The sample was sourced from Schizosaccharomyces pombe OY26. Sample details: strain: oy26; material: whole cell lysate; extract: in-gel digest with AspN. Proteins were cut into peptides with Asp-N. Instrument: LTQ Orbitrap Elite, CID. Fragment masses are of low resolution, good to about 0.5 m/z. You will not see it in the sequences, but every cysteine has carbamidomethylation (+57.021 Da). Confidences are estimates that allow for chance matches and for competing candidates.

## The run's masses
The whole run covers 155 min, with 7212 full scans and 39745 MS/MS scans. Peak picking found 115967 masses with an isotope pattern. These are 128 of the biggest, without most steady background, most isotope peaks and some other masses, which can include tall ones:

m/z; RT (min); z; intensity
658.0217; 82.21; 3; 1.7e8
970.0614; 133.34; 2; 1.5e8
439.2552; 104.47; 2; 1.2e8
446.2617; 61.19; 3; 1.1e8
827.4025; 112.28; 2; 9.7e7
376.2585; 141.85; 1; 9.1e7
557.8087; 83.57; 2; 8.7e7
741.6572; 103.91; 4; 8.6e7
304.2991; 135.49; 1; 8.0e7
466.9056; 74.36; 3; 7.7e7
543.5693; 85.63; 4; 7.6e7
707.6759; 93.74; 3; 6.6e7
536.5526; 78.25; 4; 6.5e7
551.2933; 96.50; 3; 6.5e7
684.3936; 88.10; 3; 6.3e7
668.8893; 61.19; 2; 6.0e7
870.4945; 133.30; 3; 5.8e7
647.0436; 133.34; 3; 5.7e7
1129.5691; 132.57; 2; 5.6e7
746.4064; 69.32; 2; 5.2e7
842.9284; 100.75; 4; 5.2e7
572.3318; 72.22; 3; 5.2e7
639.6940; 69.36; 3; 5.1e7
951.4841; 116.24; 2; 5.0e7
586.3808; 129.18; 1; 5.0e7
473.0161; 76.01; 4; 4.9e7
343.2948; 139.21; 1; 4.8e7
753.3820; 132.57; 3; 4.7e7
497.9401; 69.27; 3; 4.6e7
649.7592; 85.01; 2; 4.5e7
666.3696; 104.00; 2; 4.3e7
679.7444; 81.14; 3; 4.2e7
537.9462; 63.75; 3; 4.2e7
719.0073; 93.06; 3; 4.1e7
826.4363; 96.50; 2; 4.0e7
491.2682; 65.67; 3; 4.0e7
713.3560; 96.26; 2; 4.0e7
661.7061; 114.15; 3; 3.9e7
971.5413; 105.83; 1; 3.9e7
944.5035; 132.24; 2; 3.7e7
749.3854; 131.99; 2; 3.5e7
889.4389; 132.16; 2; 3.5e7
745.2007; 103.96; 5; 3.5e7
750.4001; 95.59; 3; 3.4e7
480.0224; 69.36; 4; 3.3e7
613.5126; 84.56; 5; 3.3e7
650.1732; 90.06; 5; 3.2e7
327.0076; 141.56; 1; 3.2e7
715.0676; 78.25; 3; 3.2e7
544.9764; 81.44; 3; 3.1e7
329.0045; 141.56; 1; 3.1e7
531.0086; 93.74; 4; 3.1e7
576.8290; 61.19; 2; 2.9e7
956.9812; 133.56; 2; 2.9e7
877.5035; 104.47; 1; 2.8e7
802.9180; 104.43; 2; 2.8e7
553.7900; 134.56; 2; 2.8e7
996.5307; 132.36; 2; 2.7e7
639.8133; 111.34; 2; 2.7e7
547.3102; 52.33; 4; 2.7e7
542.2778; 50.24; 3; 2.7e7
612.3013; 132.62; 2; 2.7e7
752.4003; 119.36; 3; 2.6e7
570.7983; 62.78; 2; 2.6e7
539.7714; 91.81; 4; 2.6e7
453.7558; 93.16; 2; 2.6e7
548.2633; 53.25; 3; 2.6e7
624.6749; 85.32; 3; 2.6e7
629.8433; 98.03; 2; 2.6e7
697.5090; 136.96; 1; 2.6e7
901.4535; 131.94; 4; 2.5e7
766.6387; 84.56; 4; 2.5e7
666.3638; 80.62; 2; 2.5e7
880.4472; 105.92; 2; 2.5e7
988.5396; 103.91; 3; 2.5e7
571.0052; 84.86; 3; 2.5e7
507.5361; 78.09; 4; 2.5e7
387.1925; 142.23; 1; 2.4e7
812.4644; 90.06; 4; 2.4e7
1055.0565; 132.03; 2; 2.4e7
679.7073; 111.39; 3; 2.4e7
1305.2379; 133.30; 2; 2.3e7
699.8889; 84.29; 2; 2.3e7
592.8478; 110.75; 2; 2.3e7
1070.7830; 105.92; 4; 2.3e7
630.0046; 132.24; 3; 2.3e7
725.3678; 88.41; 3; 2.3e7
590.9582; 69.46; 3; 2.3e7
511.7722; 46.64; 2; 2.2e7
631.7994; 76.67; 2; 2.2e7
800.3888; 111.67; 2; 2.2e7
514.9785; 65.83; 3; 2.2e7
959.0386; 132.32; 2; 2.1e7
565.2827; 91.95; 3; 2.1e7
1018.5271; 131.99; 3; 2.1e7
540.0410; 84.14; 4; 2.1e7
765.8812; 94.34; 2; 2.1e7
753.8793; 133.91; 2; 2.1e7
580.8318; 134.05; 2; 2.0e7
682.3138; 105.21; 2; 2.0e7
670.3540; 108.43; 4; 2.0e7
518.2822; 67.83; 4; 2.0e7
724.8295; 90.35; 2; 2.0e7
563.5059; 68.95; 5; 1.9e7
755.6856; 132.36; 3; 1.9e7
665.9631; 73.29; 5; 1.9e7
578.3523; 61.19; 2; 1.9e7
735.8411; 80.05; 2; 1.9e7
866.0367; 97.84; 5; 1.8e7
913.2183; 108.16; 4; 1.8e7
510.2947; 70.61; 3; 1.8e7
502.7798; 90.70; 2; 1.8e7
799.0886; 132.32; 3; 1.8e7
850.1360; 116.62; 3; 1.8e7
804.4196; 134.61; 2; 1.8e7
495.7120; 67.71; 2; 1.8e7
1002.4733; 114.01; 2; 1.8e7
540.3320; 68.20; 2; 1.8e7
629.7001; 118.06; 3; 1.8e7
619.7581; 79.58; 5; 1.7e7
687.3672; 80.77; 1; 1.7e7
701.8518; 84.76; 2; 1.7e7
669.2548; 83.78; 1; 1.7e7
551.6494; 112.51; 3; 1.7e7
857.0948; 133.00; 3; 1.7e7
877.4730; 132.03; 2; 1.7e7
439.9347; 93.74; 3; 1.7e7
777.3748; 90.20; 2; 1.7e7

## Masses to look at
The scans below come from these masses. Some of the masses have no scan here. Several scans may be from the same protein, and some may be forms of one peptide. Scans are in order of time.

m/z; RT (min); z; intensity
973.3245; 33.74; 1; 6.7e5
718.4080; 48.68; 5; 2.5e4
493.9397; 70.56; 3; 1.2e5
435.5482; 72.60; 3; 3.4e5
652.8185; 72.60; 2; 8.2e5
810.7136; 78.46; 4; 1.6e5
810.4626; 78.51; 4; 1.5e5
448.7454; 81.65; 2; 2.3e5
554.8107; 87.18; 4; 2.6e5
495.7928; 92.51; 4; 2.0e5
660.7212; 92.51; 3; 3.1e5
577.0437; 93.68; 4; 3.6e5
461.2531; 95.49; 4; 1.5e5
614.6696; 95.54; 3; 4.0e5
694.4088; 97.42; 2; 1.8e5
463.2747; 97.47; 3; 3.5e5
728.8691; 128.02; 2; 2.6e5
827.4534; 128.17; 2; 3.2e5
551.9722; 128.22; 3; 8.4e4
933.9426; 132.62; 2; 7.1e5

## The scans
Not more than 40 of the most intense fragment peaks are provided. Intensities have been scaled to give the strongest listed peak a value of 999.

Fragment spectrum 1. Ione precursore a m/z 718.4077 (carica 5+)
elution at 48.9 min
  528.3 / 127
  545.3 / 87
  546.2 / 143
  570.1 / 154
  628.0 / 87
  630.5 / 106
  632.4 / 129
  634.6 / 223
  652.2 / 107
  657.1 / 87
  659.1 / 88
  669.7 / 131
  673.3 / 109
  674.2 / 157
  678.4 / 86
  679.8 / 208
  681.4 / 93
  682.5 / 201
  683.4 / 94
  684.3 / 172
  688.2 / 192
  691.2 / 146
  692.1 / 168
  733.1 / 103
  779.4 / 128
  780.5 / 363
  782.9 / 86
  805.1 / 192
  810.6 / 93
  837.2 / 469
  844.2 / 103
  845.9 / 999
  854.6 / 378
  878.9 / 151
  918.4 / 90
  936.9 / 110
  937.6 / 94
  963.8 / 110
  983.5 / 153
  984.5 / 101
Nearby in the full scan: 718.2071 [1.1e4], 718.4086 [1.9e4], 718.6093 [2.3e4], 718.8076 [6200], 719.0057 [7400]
Top hit: DKKKAQPEKPVTSVSKEPKQKNKGFFSSLLGR as its M+1 isotope (90%)
Source protein: Signal recognition particle subunit srp68 (srp68, O74436)
Explained peaks:
  528.3 / 127 [y5-NH3]
  545.3 / 87 [y5]
  546.2 / 143 [unassigned]
  570.1 / 154 [unassigned]
  628.0 / 87 [unassigned]
  630.5 / 106 [unassigned]
  632.4 / 129 [y6]
  634.6 / 223 [unassigned]
  652.2 / 107 [unassigned]
  657.1 / 87 [unassigned]
  659.1 / 88 [unassigned]
  669.7 / 131 [unassigned]
  673.3 / 109 [unassigned]
  674.2 / 157 [unassigned]
  678.4 / 86 [unassigned]
  679.8 / 208 [unassigned]
  681.4 / 93 [b6-H2O]
  682.5 / 201 [unassigned]
  683.4 / 94 [unassigned]
  684.3 / 172 [unassigned]
  688.2 / 192 [unassigned]
  691.2 / 146 [unassigned]
  692.1 / 168 [unassigned]
  733.1 / 103 [unassigned]
  779.4 / 128 [y7]
  780.5 / 363 [y21+++]
  782.9 / 86 [unassigned]
  805.1 / 192 [unassigned]
  810.6 / 93 [unassigned]
  837.2 / 469 [unassigned]
  844.2 / 103 [unassigned]
  845.9 / 999 [y23+++]
  854.6 / 378 [unassigned]
  878.9 / 151 [unassigned]
  918.4 / 90 [unassigned]
  936.9 / 110 [unassigned]
  937.6 / 94 [unassigned]
  963.8 / 110 [unassigned]
  983.5 / 153 [y9]
  984.5 / 101 [y9 13C]

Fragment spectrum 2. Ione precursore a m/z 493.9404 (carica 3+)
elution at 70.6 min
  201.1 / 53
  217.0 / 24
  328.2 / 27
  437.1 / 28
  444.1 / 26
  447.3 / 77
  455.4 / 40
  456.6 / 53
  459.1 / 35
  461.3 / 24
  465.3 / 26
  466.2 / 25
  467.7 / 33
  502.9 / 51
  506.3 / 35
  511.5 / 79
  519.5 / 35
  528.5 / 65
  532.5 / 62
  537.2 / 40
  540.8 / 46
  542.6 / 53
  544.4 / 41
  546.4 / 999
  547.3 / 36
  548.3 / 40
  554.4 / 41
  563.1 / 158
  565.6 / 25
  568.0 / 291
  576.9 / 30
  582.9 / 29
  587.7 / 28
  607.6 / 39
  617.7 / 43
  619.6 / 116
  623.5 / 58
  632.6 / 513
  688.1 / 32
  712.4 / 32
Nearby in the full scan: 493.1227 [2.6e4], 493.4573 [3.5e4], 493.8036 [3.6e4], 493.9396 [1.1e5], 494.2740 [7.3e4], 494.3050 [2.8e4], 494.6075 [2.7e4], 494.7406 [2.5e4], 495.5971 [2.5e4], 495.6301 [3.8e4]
Top hit: DTELQTGKFLVTK (99%)
Source protein: Protein cwh43 (cwh43, Q9HDZ2)
Explained peaks:
  201.1 / 53 [unassigned]
  217.0 / 24 [b2]
  328.2 / 27 [unassigned]
  437.1 / 28 [unassigned]
  444.1 / 26 [unassigned]
  447.3 / 77 [y8++]
  455.4 / 40 [unassigned]
  456.6 / 53 [unassigned]
  459.1 / 35 [b4]
  461.3 / 24 [unassigned]
  465.3 / 26 [unassigned]
  466.2 / 25 [unassigned]
  467.7 / 33 [unassigned]
  502.9 / 51 [unassigned]
  506.3 / 35 [unassigned]
  511.5 / 79 [unassigned]
  519.5 / 35 [unassigned]
  528.5 / 65 [unassigned]
  532.5 / 62 [unassigned]
  537.2 / 40 [unassigned]
  540.8 / 46 [unassigned]
  542.6 / 53 [unassigned]
  544.4 / 41 [unassigned]
  546.4 / 999 [unassigned]
  547.3 / 36 [unassigned]
  548.3 / 40 [unassigned]
  554.4 / 41 [unassigned]
  563.1 / 158 [unassigned]
  565.6 / 25 [unassigned]
  568.0 / 291 [y10++]
  576.9 / 30 [unassigned]
  582.9 / 29 [unassigned]
  587.7 / 28 [unassigned]
  607.6 / 39 [unassigned]
  617.7 / 43 [unassigned]
  619.6 / 116 [unassigned]
  623.5 / 58 [unassigned]
  632.6 / 513 [y11++]
  688.1 / 32 [unassigned]
  712.4 / 32 [unassigned]

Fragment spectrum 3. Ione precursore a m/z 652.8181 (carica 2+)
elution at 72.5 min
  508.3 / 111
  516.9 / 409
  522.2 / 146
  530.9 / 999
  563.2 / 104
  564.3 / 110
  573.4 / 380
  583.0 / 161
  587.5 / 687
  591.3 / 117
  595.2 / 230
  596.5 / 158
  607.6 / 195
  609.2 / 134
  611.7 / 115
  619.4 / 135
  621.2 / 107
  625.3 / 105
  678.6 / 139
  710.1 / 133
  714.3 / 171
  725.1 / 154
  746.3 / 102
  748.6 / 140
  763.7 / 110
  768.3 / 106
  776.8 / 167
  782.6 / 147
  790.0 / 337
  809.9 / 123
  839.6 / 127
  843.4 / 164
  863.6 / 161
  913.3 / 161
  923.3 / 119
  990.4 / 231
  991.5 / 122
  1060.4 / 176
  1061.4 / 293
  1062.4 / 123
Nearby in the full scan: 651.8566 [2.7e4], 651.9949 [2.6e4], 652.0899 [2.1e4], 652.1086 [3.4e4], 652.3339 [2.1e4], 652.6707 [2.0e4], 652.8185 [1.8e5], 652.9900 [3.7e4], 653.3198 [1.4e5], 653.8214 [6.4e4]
Top hit: DKAFESNMHII (99%)
Source protein: Probable proline dehydrogenase, mitochondrial (SPCC70.03c, O74524)
Explained peaks:
  508.3 / 111 [unassigned]
  516.9 / 409 [unassigned]
  522.2 / 146 [unassigned]
  530.9 / 999 [b9++]
  563.2 / 104 [unassigned]
  564.3 / 110 [unassigned]
  573.4 / 380 [unassigned]
  583.0 / 161 [unassigned]
  587.5 / 687 [b10++]
  591.3 / 117 [b5]
  595.2 / 230 [unassigned]
  596.5 / 158 [unassigned]
  607.6 / 195 [unassigned]
  609.2 / 134 [unassigned]
  611.7 / 115 [unassigned]
  619.4 / 135 [unassigned]
  621.2 / 107 [unassigned]
  625.3 / 105 [unassigned]
  678.6 / 139 [unassigned]
  710.1 / 133 [unassigned]
  714.3 / 171 [y6]
  725.1 / 154 [unassigned]
  746.3 / 102 [unassigned]
  748.6 / 140 [unassigned]
  763.7 / 110 [unassigned]
  768.3 / 106 [unassigned]
  776.8 / 167 [unassigned]
  782.6 / 147 [unassigned]
  790.0 / 337 [unassigned]
  809.9 / 123 [unassigned]
  839.6 / 127 [unassigned]
  843.4 / 164 [y7]
  863.6 / 161 [unassigned]
  913.3 / 161 [unassigned]
  923.3 / 119 [b8]
  990.4 / 231 [y8]
  991.5 / 122 [y8 13C]
  1060.4 / 176 [b9]
  1061.4 / 293 [y9]
  1062.4 / 123 [y9 13C]

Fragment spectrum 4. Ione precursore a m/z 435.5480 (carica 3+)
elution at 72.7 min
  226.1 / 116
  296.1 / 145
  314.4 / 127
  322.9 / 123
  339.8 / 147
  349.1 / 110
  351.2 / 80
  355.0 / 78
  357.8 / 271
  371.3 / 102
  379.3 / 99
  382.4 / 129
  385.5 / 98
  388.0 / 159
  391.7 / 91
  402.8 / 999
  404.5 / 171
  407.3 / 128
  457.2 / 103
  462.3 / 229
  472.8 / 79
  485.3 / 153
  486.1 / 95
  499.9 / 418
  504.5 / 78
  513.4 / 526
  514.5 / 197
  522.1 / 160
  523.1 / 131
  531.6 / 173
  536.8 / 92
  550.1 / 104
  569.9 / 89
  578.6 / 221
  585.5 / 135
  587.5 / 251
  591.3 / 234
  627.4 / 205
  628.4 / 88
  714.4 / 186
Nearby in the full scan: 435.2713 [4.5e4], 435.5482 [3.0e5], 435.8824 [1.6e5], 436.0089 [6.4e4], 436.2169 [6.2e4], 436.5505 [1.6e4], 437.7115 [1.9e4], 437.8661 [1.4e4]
The same neutral mass as scan 3, in a different charge state and at about the same time. Recurring here: that scan's b5, b10++ and y6.
Top hit: DKAFESNMHII (99%)
Source protein: Probable proline dehydrogenase, mitochondrial (SPCC70.03c, O74524)
Explained peaks:
  226.1 / 116 [unassigned]
  296.1 / 145 [b5++]
  314.4 / 127 [y5++]
  322.9 / 123 [unassigned]
  339.8 / 147 [b6++]
  349.1 / 110 [unassigned]
  351.2 / 80 [unassigned]
  355.0 / 78 [unassigned]
  357.8 / 271 [y6++]
  371.3 / 102 [unassigned]
  379.3 / 99 [unassigned]
  382.4 / 129 [y3]
  385.5 / 98 [unassigned]
  388.0 / 159 [unassigned]
  391.7 / 91 [unassigned]
  402.8 / 999 [unassigned]
  404.5 / 171 [unassigned]
  407.3 / 128 [unassigned]
  457.2 / 103 [unassigned]
  462.3 / 229 [b4 or b8++]
  472.8 / 79 [unassigned]
  485.3 / 153 [unassigned]
  486.1 / 95 [unassigned]
  499.9 / 418 [unassigned]
  504.5 / 78 [unassigned]
  513.4 / 526 [y4]
  514.5 / 197 [y4 13C]
  522.1 / 160 [unassigned]
  523.1 / 131 [unassigned]
  531.6 / 173 [y9++]
  536.8 / 92 [unassigned]
  550.1 / 104 [unassigned]
  569.9 / 89 [unassigned]
  578.6 / 221 [unassigned]
  585.5 / 135 [unassigned]
  587.5 / 251 [b10++]
  591.3 / 234 [b5]
  627.4 / 205 [y5]
  628.4 / 88 [y5 13C]
  714.4 / 186 [y6]

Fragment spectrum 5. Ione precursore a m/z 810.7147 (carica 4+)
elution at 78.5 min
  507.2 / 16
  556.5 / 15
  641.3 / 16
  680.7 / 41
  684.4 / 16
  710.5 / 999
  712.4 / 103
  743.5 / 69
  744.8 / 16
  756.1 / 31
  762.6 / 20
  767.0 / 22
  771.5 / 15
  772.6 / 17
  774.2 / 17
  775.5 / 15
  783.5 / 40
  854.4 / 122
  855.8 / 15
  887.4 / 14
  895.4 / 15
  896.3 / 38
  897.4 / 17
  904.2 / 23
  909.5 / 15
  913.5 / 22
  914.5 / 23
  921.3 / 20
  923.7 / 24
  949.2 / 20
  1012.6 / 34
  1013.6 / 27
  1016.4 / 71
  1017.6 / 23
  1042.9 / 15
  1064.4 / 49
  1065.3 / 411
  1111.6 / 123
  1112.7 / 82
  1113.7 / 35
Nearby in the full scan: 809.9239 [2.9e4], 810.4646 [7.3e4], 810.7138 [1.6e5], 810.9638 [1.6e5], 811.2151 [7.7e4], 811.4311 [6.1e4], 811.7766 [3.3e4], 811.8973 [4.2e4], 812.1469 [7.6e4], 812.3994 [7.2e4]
Top hit: DVNKIASQGVVPPQVPVPSEKNQKVLRQIA as its M+1 isotope (50%); else DVNKIASQGVVPPQVPVPSEKN[+0.9840]QKVLRQIA (5%)
The extra dalton could be deamidation or an isotope peak.
Source protein: Probable proline dehydrogenase, mitochondrial (SPCC70.03c, O74524), if the peptide is right
Explained peaks, taking the likeliest candidate:
  507.2 / 16 [unassigned]
  556.5 / 15 [unassigned]
  641.3 / 16 [unassigned]
  680.7 / 41 [unassigned]
  684.4 / 16 [unassigned]
  710.5 / 999 [y19+++ or b7-H2O]
  712.4 / 103 [unassigned]
  743.5 / 69 [unassigned]
  744.8 / 16 [unassigned]
  756.1 / 31 [unassigned]
  762.6 / 20 [unassigned]
  767.0 / 22 [b15++]
  771.5 / 15 [unassigned]
  772.6 / 17 [unassigned]
  774.2 / 17 [unassigned]
  775.5 / 15 [unassigned]
  783.5 / 40 [unassigned]
  854.4 / 122 [y15++]
  855.8 / 15 [unassigned]
  887.4 / 14 [unassigned]
  895.4 / 15 [unassigned]
  896.3 / 38 [unassigned]
  897.4 / 17 [unassigned]
  904.2 / 23 [unassigned]
  909.5 / 15 [unassigned]
  913.5 / 22 [unassigned]
  914.5 / 23 [unassigned]
  921.3 / 20 [unassigned]
  923.7 / 24 [unassigned]
  949.2 / 20 [unassigned]
  1012.6 / 34 [b10]
  1013.6 / 27 [b10 13C]
  1016.4 / 71 [y18++]
  1017.6 / 23 [unassigned]
  1042.9 / 15 [unassigned]
  1064.4 / 49 [unassigned]
  1065.3 / 411 [unassigned]
  1111.6 / 123 [b11]
  1112.7 / 82 [b11 13C]
  1113.7 / 35 [unassigned]

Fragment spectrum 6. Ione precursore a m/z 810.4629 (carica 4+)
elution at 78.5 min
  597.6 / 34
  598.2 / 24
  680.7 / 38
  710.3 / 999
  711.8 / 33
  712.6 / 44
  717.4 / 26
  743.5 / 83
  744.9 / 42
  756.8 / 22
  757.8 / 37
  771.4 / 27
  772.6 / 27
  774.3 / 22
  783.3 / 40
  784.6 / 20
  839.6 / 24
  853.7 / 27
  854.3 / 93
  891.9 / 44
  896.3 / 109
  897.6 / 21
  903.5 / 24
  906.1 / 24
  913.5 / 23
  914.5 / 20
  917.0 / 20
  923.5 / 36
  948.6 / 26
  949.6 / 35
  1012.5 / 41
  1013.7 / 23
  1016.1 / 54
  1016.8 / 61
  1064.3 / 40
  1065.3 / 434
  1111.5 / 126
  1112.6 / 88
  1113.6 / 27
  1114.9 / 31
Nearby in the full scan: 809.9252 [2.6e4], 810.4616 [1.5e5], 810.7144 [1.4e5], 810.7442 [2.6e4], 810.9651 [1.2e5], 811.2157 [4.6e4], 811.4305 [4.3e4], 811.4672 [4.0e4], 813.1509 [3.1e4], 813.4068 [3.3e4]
Top hit: DVNKIASQGVVPPQVPVPSEKNQKVLRQIA (60%)
Source protein: Probable proline dehydrogenase, mitochondrial (SPCC70.03c, O74524), if the peptide is right
Explained peaks:
  597.6 / 34 [unassigned]
  598.2 / 24 [unassigned]
  680.7 / 38 [unassigned]
  710.3 / 999 [y19+++ or b7-H2O]
  711.8 / 33 [unassigned]
  712.6 / 44 [unassigned]
  717.4 / 26 [unassigned]
  743.5 / 83 [y20+++]
  744.9 / 42 [unassigned]
  756.8 / 22 [unassigned]
  757.8 / 37 [unassigned]
  771.4 / 27 [unassigned]
  772.6 / 27 [unassigned]
  774.3 / 22 [unassigned]
  783.3 / 40 [unassigned]
  784.6 / 20 [unassigned]
  839.6 / 24 [unassigned]
  853.7 / 27 [unassigned]
  854.3 / 93 [y15++]
  891.9 / 44 [unassigned]
  896.3 / 109 [b9-NH3]
  897.6 / 21 [unassigned]
  903.5 / 24 [unassigned]
  906.1 / 24 [unassigned]
  913.5 / 23 [unassigned]
  914.5 / 20 [unassigned]
  917.0 / 20 [unassigned]
  923.5 / 36 [unassigned]
  948.6 / 26 [unassigned]
  949.6 / 35 [unassigned]
  1012.5 / 41 [unassigned]
  1013.7 / 23 [unassigned]
  1016.1 / 54 [y18++]
  1016.8 / 61 [unassigned]
  1064.3 / 40 [unassigned]
  1065.3 / 434 [unassigned]
  1111.5 / 126 [b11]
  1112.6 / 88 [b11 13C]
  1113.6 / 27 [unassigned]
  1114.9 / 31 [unassigned]

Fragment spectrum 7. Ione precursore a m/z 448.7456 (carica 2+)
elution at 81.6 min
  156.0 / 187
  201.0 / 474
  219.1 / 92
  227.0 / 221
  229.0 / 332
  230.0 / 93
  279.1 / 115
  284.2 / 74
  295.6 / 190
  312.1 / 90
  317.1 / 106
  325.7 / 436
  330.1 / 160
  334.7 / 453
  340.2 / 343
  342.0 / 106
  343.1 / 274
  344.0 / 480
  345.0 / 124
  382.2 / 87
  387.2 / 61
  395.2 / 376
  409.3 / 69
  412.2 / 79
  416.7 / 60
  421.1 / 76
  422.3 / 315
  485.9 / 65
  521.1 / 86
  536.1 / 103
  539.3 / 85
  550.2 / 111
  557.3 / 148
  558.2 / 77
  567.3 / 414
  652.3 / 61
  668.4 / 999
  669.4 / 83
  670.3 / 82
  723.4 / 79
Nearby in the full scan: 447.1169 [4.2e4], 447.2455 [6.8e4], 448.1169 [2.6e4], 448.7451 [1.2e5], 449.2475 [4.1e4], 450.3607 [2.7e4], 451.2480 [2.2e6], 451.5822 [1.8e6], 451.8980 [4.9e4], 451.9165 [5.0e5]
Top hit: DLTQVLAH (99%)
Source protein: Protein cwh43 (cwh43, Q9HDZ2)
Explained peaks:
  156.0 / 187 [y1]
  201.0 / 474 [a2]
  219.1 / 92 [unassigned]
  227.0 / 221 [y2]
  229.0 / 332 [b2]
  230.0 / 93 [unassigned]
  279.1 / 115 [unassigned]
  284.2 / 74 [y5++]
  295.6 / 190 [unassigned]
  312.1 / 90 [b3-H2O]
  317.1 / 106 [unassigned]
  325.7 / 436 [unassigned]
  330.1 / 160 [b3]
  334.7 / 453 [y6++]
  340.2 / 343 [y3]
  342.0 / 106 [unassigned]
  343.1 / 274 [unassigned]
  344.0 / 480 [unassigned]
  345.0 / 124 [unassigned]
  382.2 / 87 [y7-H2O++]
  387.2 / 61 [unassigned]
  395.2 / 376 [unassigned]
  409.3 / 69 [unassigned]
  412.2 / 79 [unassigned]
  416.7 / 60 [unassigned]
  421.1 / 76 [y4-H2O]
  422.3 / 315 [unassigned]
  485.9 / 65 [unassigned]
  521.1 / 86 [unassigned]
  536.1 / 103 [unassigned]
  539.3 / 85 [b5-H2O]
  550.2 / 111 [y5-NH3]
  557.3 / 148 [b5]
  558.2 / 77 [unassigned]
  567.3 / 414 [y5]
  652.3 / 61 [b6-H2O]
  668.4 / 999 [y6]
  669.4 / 83 [y6 13C]
  670.3 / 82 [unassigned]
  723.4 / 79 [b7-H2O]

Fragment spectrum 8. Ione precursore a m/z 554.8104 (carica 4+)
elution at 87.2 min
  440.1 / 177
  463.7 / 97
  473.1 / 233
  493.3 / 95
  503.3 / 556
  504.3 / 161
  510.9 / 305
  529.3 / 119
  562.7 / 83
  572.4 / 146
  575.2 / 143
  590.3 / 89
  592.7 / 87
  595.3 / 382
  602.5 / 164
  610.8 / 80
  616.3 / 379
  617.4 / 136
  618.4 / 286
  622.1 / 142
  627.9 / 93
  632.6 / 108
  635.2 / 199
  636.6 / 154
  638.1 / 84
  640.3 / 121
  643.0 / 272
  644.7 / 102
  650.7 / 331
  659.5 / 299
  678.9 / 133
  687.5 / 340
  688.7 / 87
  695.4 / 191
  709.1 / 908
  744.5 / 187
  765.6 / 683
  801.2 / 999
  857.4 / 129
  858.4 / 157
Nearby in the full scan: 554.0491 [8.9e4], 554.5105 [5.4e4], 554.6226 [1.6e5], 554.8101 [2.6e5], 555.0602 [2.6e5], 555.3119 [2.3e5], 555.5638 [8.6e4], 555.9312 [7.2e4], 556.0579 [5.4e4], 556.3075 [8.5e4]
Top hit: DQRVKIEHPDVVLALYAIH (90%)
Source protein: Signal recognition particle subunit srp68 (srp68, O74436)
Explained peaks:
  440.1 / 177 [unassigned]
  463.7 / 97 [unassigned]
  473.1 / 233 [unassigned]
  493.3 / 95 [unassigned]
  503.3 / 556 [y4]
  504.3 / 161 [y4 13C]
  510.9 / 305 [b13+++]
  529.3 / 119 [unassigned]
  562.7 / 83 [unassigned]
  572.4 / 146 [unassigned]
  575.2 / 143 [unassigned]
  590.3 / 89 [unassigned]
  592.7 / 87 [unassigned]
  595.3 / 382 [unassigned]
  602.5 / 164 [unassigned]
  610.8 / 80 [unassigned]
  616.3 / 379 [y5]
  617.4 / 136 [y5 13C]
  618.4 / 286 [unassigned]
  622.1 / 142 [unassigned]
  627.9 / 93 [unassigned]
  632.6 / 108 [unassigned]
  635.2 / 199 [unassigned]
  636.6 / 154 [unassigned]
  638.1 / 84 [unassigned]
  640.3 / 121 [unassigned]
  643.0 / 272 [unassigned]
  644.7 / 102 [unassigned]
  650.7 / 331 [unassigned]
  659.5 / 299 [b11++]
  678.9 / 133 [unassigned]
  687.5 / 340 [y6]
  688.7 / 87 [unassigned]
  695.4 / 191 [unassigned]
  709.1 / 908 [b12++]
  744.5 / 187 [unassigned]
  765.6 / 683 [b13++]
  801.2 / 999 [b14++]
  857.4 / 129 [unassigned]
  858.4 / 157 [unassigned]

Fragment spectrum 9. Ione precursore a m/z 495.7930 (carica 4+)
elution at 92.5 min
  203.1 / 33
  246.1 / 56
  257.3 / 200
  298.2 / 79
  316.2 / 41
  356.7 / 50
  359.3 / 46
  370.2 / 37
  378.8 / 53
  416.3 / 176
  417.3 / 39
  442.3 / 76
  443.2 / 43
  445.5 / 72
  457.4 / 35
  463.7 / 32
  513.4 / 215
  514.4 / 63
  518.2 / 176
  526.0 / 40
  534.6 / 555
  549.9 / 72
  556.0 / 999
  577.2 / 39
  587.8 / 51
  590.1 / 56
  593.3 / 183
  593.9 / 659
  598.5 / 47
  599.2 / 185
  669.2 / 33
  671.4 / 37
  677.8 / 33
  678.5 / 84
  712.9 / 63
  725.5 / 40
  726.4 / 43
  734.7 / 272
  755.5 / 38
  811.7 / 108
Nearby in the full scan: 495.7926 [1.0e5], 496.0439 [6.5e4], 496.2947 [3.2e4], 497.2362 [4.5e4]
Top hit: DSIIKNIEIAKELPGIAR (99%)
Source protein: Signal recognition particle subunit srp68 (srp68, O74436)
Explained peaks:
  203.1 / 33 [b2]
  246.1 / 56 [y2]
  257.3 / 200 [y5++]
  298.2 / 79 [b3-H2O]
  316.2 / 41 [b3]
  356.7 / 50 [unassigned]
  359.3 / 46 [y3]
  370.2 / 37 [unassigned]
  378.8 / 53 [unassigned]
  416.3 / 176 [y4]
  417.3 / 39 [y4 13C]
  442.3 / 76 [unassigned]
  443.2 / 43 [unassigned]
  445.5 / 72 [unassigned]
  457.4 / 35 [unassigned]
  463.7 / 32 [unassigned]
  513.4 / 215 [y5]
  514.4 / 63 [y5 13C]
  518.2 / 176 [y14+++]
  526.0 / 40 [unassigned]
  534.6 / 555 [y10++]
  549.9 / 72 [unassigned]
  556.0 / 999 [y15+++]
  577.2 / 39 [unassigned]
  587.8 / 51 [unassigned]
  590.1 / 56 [unassigned]
  593.3 / 183 [unassigned]
  593.9 / 659 [unassigned]
  598.5 / 47 [unassigned]
  599.2 / 185 [y11++]
  669.2 / 33 [unassigned]
  671.4 / 37 [b6]
  677.8 / 33 [unassigned]
  678.5 / 84 [unassigned]
  712.9 / 63 [unassigned]
  725.5 / 40 [unassigned]
  726.4 / 43 [unassigned]
  734.7 / 272 [b13++]
  755.5 / 38 [y7]
  811.7 / 108 [b15++]

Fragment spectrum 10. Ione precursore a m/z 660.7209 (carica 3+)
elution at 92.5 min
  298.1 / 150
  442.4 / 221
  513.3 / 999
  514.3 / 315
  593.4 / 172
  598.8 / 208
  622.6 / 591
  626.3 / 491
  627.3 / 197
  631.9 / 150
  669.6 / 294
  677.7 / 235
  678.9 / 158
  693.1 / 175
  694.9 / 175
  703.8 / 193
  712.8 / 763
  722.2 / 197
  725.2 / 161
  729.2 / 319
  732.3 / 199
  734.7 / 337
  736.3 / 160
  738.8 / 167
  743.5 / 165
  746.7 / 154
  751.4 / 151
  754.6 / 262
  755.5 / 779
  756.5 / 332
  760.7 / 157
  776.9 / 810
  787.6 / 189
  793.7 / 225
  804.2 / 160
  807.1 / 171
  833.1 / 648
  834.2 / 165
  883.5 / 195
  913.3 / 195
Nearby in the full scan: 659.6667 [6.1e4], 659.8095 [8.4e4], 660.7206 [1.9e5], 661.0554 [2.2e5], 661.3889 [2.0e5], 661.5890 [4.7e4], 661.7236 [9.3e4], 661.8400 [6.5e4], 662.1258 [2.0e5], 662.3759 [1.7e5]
Same neutral mass as scan 9, in a different charge state and at about the same time. The peaks in common include that scan's b13++, y5, y7 and y11++.
Top hit: DSIIKNIEIAKELPGIAR (99%)
Source protein: Signal recognition particle subunit srp68 (srp68, O74436)
Explained peaks:
  298.1 / 150 [b3-H2O]
  442.4 / 221 [y8++]
  513.3 / 999 [y5]
  514.3 / 315 [y5 13C]
  593.4 / 172 [unassigned]
  598.8 / 208 [y11++]
  622.6 / 591 [y17+++]
  626.3 / 491 [y6]
  627.3 / 197 [y6 13C]
  631.9 / 150 [unassigned]
  669.6 / 294 [unassigned]
  677.7 / 235 [unassigned]
  678.9 / 158 [unassigned]
  693.1 / 175 [unassigned]
  694.9 / 175 [unassigned]
  703.8 / 193 [unassigned]
  712.8 / 763 [y13++]
  722.2 / 197 [unassigned]
  725.2 / 161 [unassigned]
  729.2 / 319 [unassigned]
  732.3 / 199 [unassigned]
  734.7 / 337 [b13++]
  736.3 / 160 [unassigned]
  738.8 / 167 [unassigned]
  743.5 / 165 [unassigned]
  746.7 / 154 [unassigned]
  751.4 / 151 [unassigned]
  754.6 / 262 [unassigned]
  755.5 / 779 [y7]
  756.5 / 332 [y7 13C]
  760.7 / 157 [unassigned]
  776.9 / 810 [y14++]
  787.6 / 189 [unassigned]
  793.7 / 225 [unassigned]
  804.2 / 160 [unassigned]
  807.1 / 171 [unassigned]
  833.1 / 648 [y15++]
  834.2 / 165 [unassigned]
  883.5 / 195 [y8]
  913.3 / 195 [unassigned]

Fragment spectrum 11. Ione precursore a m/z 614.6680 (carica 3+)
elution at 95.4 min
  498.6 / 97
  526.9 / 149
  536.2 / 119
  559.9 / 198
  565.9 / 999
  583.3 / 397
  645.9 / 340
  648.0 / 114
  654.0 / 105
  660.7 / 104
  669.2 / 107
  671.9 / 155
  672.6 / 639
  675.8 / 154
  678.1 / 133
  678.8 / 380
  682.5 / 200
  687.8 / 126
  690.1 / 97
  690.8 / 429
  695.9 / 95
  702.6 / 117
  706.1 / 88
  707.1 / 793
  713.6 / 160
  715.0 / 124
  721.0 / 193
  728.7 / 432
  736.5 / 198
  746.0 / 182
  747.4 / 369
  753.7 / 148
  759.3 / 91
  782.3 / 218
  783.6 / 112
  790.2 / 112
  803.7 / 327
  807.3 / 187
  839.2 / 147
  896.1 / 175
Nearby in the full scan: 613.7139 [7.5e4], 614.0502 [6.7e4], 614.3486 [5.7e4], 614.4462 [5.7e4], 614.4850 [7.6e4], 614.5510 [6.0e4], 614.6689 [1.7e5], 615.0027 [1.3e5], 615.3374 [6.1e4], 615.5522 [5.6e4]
Top hit: DILRNFEEKPHLIAF (90%)
Source protein: Signal recognition particle subunit srp68 (srp68, O74436)
Explained peaks:
  498.6 / 97 [unassigned]
  526.9 / 149 [unassigned]
  536.2 / 119 [unassigned]
  559.9 / 198 [unassigned]
  565.9 / 999 [unassigned]
  583.3 / 397 [unassigned]
  645.9 / 340 [unassigned]
  648.0 / 114 [unassigned]
  654.0 / 105 [unassigned]
  660.7 / 104 [unassigned]
  669.2 / 107 [unassigned]
  671.9 / 155 [unassigned]
  672.6 / 639 [y11++]
  675.8 / 154 [unassigned]
  678.1 / 133 [unassigned]
  678.8 / 380 [unassigned]
  682.5 / 200 [unassigned]
  687.8 / 126 [unassigned]
  690.1 / 97 [unassigned]
  690.8 / 429 [b11++]
  695.9 / 95 [unassigned]
  702.6 / 117 [unassigned]
  706.1 / 88 [unassigned]
  707.1 / 793 [unassigned]
  713.6 / 160 [unassigned]
  715.0 / 124 [unassigned]
  721.0 / 193 [unassigned]
  728.7 / 432 [unassigned]
  736.5 / 198 [unassigned]
  746.0 / 182 [unassigned]
  747.4 / 369 [unassigned]
  753.7 / 148 [unassigned]
  759.3 / 91 [b6]
  782.3 / 218 [unassigned]
  783.6 / 112 [unassigned]
  790.2 / 112 [unassigned]
  803.7 / 327 [b13++]
  807.3 / 187 [unassigned]
  839.2 / 147 [b14++]
  896.1 / 175 [unassigned]

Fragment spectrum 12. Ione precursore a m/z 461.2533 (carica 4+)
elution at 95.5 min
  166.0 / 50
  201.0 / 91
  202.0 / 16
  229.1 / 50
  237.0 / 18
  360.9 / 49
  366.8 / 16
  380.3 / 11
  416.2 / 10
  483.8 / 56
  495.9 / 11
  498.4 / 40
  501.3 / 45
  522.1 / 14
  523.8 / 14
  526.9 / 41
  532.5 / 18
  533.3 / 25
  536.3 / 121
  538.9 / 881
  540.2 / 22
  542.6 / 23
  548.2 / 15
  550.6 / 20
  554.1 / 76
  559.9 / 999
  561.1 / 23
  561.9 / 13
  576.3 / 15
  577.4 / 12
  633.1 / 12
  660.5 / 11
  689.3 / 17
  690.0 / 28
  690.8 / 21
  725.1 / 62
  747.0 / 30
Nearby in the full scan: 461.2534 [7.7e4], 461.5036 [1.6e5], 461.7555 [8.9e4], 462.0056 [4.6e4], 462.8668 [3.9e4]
Top hit: DILRNFEEKPHLIAF (99%)
Source protein: Signal recognition particle subunit srp68 (srp68, O74436)
Explained peaks:
  166.0 / 50 [y1]
  201.0 / 91 [a2]
  202.0 / 16 [unassigned]
  229.1 / 50 [b2]
  237.0 / 18 [unassigned]
  360.9 / 49 [unassigned]
  366.8 / 16 [unassigned]
  380.3 / 11 [unassigned]
  416.2 / 10 [unassigned]
  483.8 / 56 [unassigned]
  495.9 / 11 [unassigned]
  498.4 / 40 [unassigned]
  501.3 / 45 [unassigned]
  522.1 / 14 [unassigned]
  523.8 / 14 [unassigned]
  526.9 / 41 [unassigned]
  532.5 / 18 [unassigned]
  533.3 / 25 [unassigned]
  536.3 / 121 [b13+++]
  538.9 / 881 [y13+++]
  540.2 / 22 [unassigned]
  542.6 / 23 [unassigned]
  548.2 / 15 [unassigned]
  550.6 / 20 [unassigned]
  554.1 / 76 [unassigned]
  559.9 / 999 [b14+++]
  561.1 / 23 [unassigned]
  561.9 / 13 [unassigned]
  576.3 / 15 [unassigned]
  577.4 / 12 [unassigned]
  633.1 / 12 [unassigned]
  660.5 / 11 [unassigned]
  689.3 / 17 [unassigned]
  690.0 / 28 [unassigned]
  690.8 / 21 [unassigned]
  725.1 / 62 [unassigned]
  747.0 / 30 [b12++]

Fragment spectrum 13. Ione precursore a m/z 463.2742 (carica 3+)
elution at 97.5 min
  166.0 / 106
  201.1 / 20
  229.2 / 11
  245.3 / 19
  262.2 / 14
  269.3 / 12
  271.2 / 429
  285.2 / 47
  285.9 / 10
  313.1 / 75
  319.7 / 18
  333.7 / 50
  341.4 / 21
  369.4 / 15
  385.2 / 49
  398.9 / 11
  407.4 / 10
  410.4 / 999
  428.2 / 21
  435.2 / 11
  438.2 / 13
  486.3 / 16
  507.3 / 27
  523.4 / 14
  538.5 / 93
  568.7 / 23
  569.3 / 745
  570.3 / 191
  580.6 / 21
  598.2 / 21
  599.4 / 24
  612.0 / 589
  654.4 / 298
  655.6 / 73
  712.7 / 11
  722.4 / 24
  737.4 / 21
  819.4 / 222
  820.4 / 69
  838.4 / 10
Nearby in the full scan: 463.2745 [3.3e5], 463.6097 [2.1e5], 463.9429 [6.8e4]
Top hit: DIRAIPAKPLFF (99%)
Source protein: Signal recognition particle subunit srp68 (srp68, O74436)
Explained peaks:
  166.0 / 106 [y1]
  201.1 / 20 [a2]
  229.2 / 11 [unassigned]
  245.3 / 19 [unassigned]
  262.2 / 14 [unassigned]
  269.3 / 12 [unassigned]
  271.2 / 429 [unassigned]
  285.2 / 47 [b5++]
  285.9 / 10 [unassigned]
  313.1 / 75 [y2]
  319.7 / 18 [unassigned]
  333.7 / 50 [b6++]
  341.4 / 21 [unassigned]
  369.4 / 15 [unassigned]
  385.2 / 49 [b3]
  398.9 / 11 [unassigned]
  407.4 / 10 [unassigned]
  410.4 / 999 [y7++]
  428.2 / 21 [a4]
  435.2 / 11 [unassigned]
  438.2 / 13 [unassigned]
  486.3 / 16 [unassigned]
  507.3 / 27 [unassigned]
  523.4 / 14 [unassigned]
  538.5 / 93 [b10++]
  568.7 / 23 [unassigned]
  569.3 / 745 [b5]
  570.3 / 191 [b5 13C]
  580.6 / 21 [unassigned]
  598.2 / 21 [unassigned]
  599.4 / 24 [unassigned]
  612.0 / 589 [b11++]
  654.4 / 298 [unassigned]
  655.6 / 73 [unassigned]
  712.7 / 11 [unassigned]
  722.4 / 24 [y6]
  737.4 / 21 [b7]
  819.4 / 222 [y7]
  820.4 / 69 [y7 13C]
  838.4 / 10 [unassigned]

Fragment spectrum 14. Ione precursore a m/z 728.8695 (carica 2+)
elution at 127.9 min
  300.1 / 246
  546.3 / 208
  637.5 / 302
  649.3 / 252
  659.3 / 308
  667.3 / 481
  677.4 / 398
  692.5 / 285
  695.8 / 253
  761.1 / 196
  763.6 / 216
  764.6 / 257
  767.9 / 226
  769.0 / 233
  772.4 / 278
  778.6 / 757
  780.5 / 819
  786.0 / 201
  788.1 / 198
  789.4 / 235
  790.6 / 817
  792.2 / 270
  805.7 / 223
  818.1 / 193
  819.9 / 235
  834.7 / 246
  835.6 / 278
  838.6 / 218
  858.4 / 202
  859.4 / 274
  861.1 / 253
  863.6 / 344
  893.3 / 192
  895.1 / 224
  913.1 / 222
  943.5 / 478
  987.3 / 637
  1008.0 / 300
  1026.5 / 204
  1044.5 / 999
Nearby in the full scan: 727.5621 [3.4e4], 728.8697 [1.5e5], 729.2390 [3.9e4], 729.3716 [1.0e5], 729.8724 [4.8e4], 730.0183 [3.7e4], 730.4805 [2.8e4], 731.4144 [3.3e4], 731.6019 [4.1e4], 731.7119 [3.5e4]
Top hit: DLAITYLGQQTSF (90%)
Source protein: Signal recognition particle subunit srp68 (srp68, O74436)
Explained peaks:
  300.1 / 246 [b3]
  546.3 / 208 [unassigned]
  637.5 / 302 [unassigned]
  649.3 / 252 [y6-H2O or a6]
  659.3 / 308 [b6-H2O]
  667.3 / 481 [y6]
  677.4 / 398 [b6]
  692.5 / 285 [unassigned]
  695.8 / 253 [unassigned]
  761.1 / 196 [unassigned]
  763.6 / 216 [unassigned]
  764.6 / 257 [unassigned]
  767.9 / 226 [unassigned]
  769.0 / 233 [unassigned]
  772.4 / 278 [b7-H2O]
  778.6 / 757 [unassigned]
  780.5 / 819 [y7]
  786.0 / 201 [unassigned]
  788.1 / 198 [unassigned]
  789.4 / 235 [unassigned]
  790.6 / 817 [b7]
  792.2 / 270 [unassigned]
  805.7 / 223 [unassigned]
  818.1 / 193 [unassigned]
  819.9 / 235 [unassigned]
  834.7 / 246 [unassigned]
  835.6 / 278 [unassigned]
  838.6 / 218 [unassigned]
  858.4 / 202 [unassigned]
  859.4 / 274 [unassigned]
  861.1 / 253 [unassigned]
  863.6 / 344 [unassigned]
  893.3 / 192 [unassigned]
  895.1 / 224 [unassigned]
  913.1 / 222 [unassigned]
  943.5 / 478 [y8]
  987.3 / 637 [unassigned]
  1008.0 / 300 [unassigned]
  1026.5 / 204 [y9-H2O]
  1044.5 / 999 [y9]

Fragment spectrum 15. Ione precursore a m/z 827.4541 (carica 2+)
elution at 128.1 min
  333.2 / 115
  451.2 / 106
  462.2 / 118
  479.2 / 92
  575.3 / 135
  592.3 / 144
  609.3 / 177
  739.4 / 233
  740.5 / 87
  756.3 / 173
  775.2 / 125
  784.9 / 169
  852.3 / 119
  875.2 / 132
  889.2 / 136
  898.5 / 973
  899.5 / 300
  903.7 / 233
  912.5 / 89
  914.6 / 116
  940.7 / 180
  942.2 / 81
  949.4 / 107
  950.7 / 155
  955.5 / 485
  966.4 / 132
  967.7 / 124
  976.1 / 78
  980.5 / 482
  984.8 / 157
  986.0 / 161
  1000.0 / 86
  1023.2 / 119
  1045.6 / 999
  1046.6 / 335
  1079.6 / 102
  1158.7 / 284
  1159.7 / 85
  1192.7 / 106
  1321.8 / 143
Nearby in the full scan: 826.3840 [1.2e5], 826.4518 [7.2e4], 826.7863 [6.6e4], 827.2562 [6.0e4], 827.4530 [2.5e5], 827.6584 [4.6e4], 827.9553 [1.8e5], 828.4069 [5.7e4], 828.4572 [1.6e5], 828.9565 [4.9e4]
Top hit: ANFYIFPLLLEARS (99%)
Source protein: Signal recognition particle subunit srp68 (srp68, O74436)
Explained peaks:
  333.2 / 115 [b3 or y3]
  451.2 / 106 [unassigned]
  462.2 / 118 [y4]
  479.2 / 92 [b4-NH3]
  575.3 / 135 [y5]
  592.3 / 144 [b5-NH3]
  609.3 / 177 [b5]
  739.4 / 233 [b6-NH3]
  740.5 / 87 [b6-NH3 13C]
  756.3 / 173 [b6]
  775.2 / 125 [unassigned]
  784.9 / 169 [unassigned]
  852.3 / 119 [unassigned]
  875.2 / 132 [unassigned]
  889.2 / 136 [unassigned]
  898.5 / 973 [y8]
  899.5 / 300 [y8 13C]
  903.7 / 233 [unassigned]
  912.5 / 89 [unassigned]
  914.6 / 116 [unassigned]
  940.7 / 180 [unassigned]
  942.2 / 81 [unassigned]
  949.4 / 107 [b8-NH3]
  950.7 / 155 [unassigned]
  955.5 / 485 [unassigned]
  966.4 / 132 [b8]
  967.7 / 124 [unassigned]
  976.1 / 78 [unassigned]
  980.5 / 482 [unassigned]
  984.8 / 157 [unassigned]
  986.0 / 161 [unassigned]
  1000.0 / 86 [unassigned]
  1023.2 / 119 [unassigned]
  1045.6 / 999 [y9]
  1046.6 / 335 [y9 13C]
  1079.6 / 102 [b9]
  1158.7 / 284 [y10]
  1159.7 / 85 [y10 13C]
  1192.7 / 106 [b10]
  1321.8 / 143 [y11 or b11]

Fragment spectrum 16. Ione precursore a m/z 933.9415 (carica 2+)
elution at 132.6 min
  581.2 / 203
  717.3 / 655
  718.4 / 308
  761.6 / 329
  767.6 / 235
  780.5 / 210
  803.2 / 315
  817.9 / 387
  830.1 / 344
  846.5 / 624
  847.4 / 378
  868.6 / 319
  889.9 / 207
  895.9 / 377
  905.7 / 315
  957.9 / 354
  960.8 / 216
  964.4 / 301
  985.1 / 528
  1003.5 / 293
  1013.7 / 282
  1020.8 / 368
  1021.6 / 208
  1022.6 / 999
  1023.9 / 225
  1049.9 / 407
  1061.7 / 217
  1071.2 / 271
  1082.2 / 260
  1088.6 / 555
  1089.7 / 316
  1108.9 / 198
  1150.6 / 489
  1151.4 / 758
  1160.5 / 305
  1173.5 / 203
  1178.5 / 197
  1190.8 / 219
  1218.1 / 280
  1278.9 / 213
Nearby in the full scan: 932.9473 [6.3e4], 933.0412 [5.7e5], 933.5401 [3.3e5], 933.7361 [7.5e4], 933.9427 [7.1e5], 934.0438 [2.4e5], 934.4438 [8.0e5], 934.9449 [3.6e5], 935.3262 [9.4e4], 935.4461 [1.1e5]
Top hit: DSYQTLAELEPSWNLT (60%)
Source protein: Signal recognition particle subunit srp68 (srp68, O74436), if the peptide is right
Explained peaks:
  581.2 / 203 [unassigned]
  717.3 / 655 [y6]
  718.4 / 308 [y6 13C]
  761.6 / 329 [unassigned]
  767.6 / 235 [unassigned]
  780.5 / 210 [unassigned]
  803.2 / 315 [unassigned]
  817.9 / 387 [unassigned]
  830.1 / 344 [unassigned]
  846.5 / 624 [y7]
  847.4 / 378 [y7 13C]
  868.6 / 319 [unassigned]
  889.9 / 207 [unassigned]
  895.9 / 377 [unassigned]
  905.7 / 315 [unassigned]
  957.9 / 354 [unassigned]
  960.8 / 216 [unassigned]
  964.4 / 301 [unassigned]
  985.1 / 528 [unassigned]
  1003.5 / 293 [b9-H2O]
  1013.7 / 282 [unassigned]
  1020.8 / 368 [unassigned]
  1021.6 / 208 [unassigned]
  1022.6 / 999 [unassigned]
  1023.9 / 225 [unassigned]
  1049.9 / 407 [unassigned]
  1061.7 / 217 [unassigned]
  1071.2 / 271 [unassigned]
  1082.2 / 260 [unassigned]
  1088.6 / 555 [y9]
  1089.7 / 316 [y9 13C]
  1108.9 / 198 [unassigned]
  1150.6 / 489 [b10]
  1151.4 / 758 [unassigned]
  1160.5 / 305 [unassigned]
  1173.5 / 203 [unassigned]
  1178.5 / 197 [unassigned]
  1190.8 / 219 [unassigned]
  1218.1 / 280 [unassigned]
  1278.9 / 213 [unassigned]

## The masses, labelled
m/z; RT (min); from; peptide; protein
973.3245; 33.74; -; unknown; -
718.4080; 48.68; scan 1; DKKKAQPEKPVTSVSKEPKQKNKGFFSSLLGR as its M+1 isotope; srp68
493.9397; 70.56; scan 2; DTELQTGKFLVTK; cwh43
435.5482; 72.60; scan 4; DKAFESNMHII; SPCC70.03c
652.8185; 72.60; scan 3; DKAFESNMHII; SPCC70.03c
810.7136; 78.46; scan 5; DVNKIASQGVVPPQVPVPSEKNQKVLRQIA as its M+1 isotope (only a guess); SPCC70.03c, if the peptide is right
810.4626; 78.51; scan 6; DVNKIASQGVVPPQVPVPSEKNQKVLRQIA (uncertain); SPCC70.03c, if the peptide is right
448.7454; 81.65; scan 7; DLTQVLAH; cwh43
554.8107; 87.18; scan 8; DQRVKIEHPDVVLALYAIH; srp68
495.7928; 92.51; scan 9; DSIIKNIEIAKELPGIAR; srp68
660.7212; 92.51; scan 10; DSIIKNIEIAKELPGIAR; srp68
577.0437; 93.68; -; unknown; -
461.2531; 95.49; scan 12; DILRNFEEKPHLIAF; srp68
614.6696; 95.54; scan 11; DILRNFEEKPHLIAF; srp68
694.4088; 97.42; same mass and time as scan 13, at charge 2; DIRAIPAKPLFF; srp68
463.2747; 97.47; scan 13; DIRAIPAKPLFF; srp68
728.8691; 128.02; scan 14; DLAITYLGQQTSF; srp68
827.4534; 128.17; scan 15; ANFYIFPLLLEARS; srp68
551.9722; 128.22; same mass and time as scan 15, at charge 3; ANFYIFPLLLEARS; srp68
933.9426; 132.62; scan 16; DSYQTLAELEPSWNLT (uncertain); srp68, if the peptide is right

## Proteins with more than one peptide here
- Scans 1, 8, 9, 10, 11, 12, 13, 14 and 15: 7 peptides of Signal recognition particle subunit srp68 (srp68, O74436). These scans cover residues 57-70, 292-310, 398-415, 466-480 and 541-597 of its 597 residues. Scan 16 may belong here too.
- Scans 2 and 7: 2 peptides of Protein cwh43 (cwh43, Q9HDZ2). These scans cover residues 756-763 and 913-925 of its 971 residues.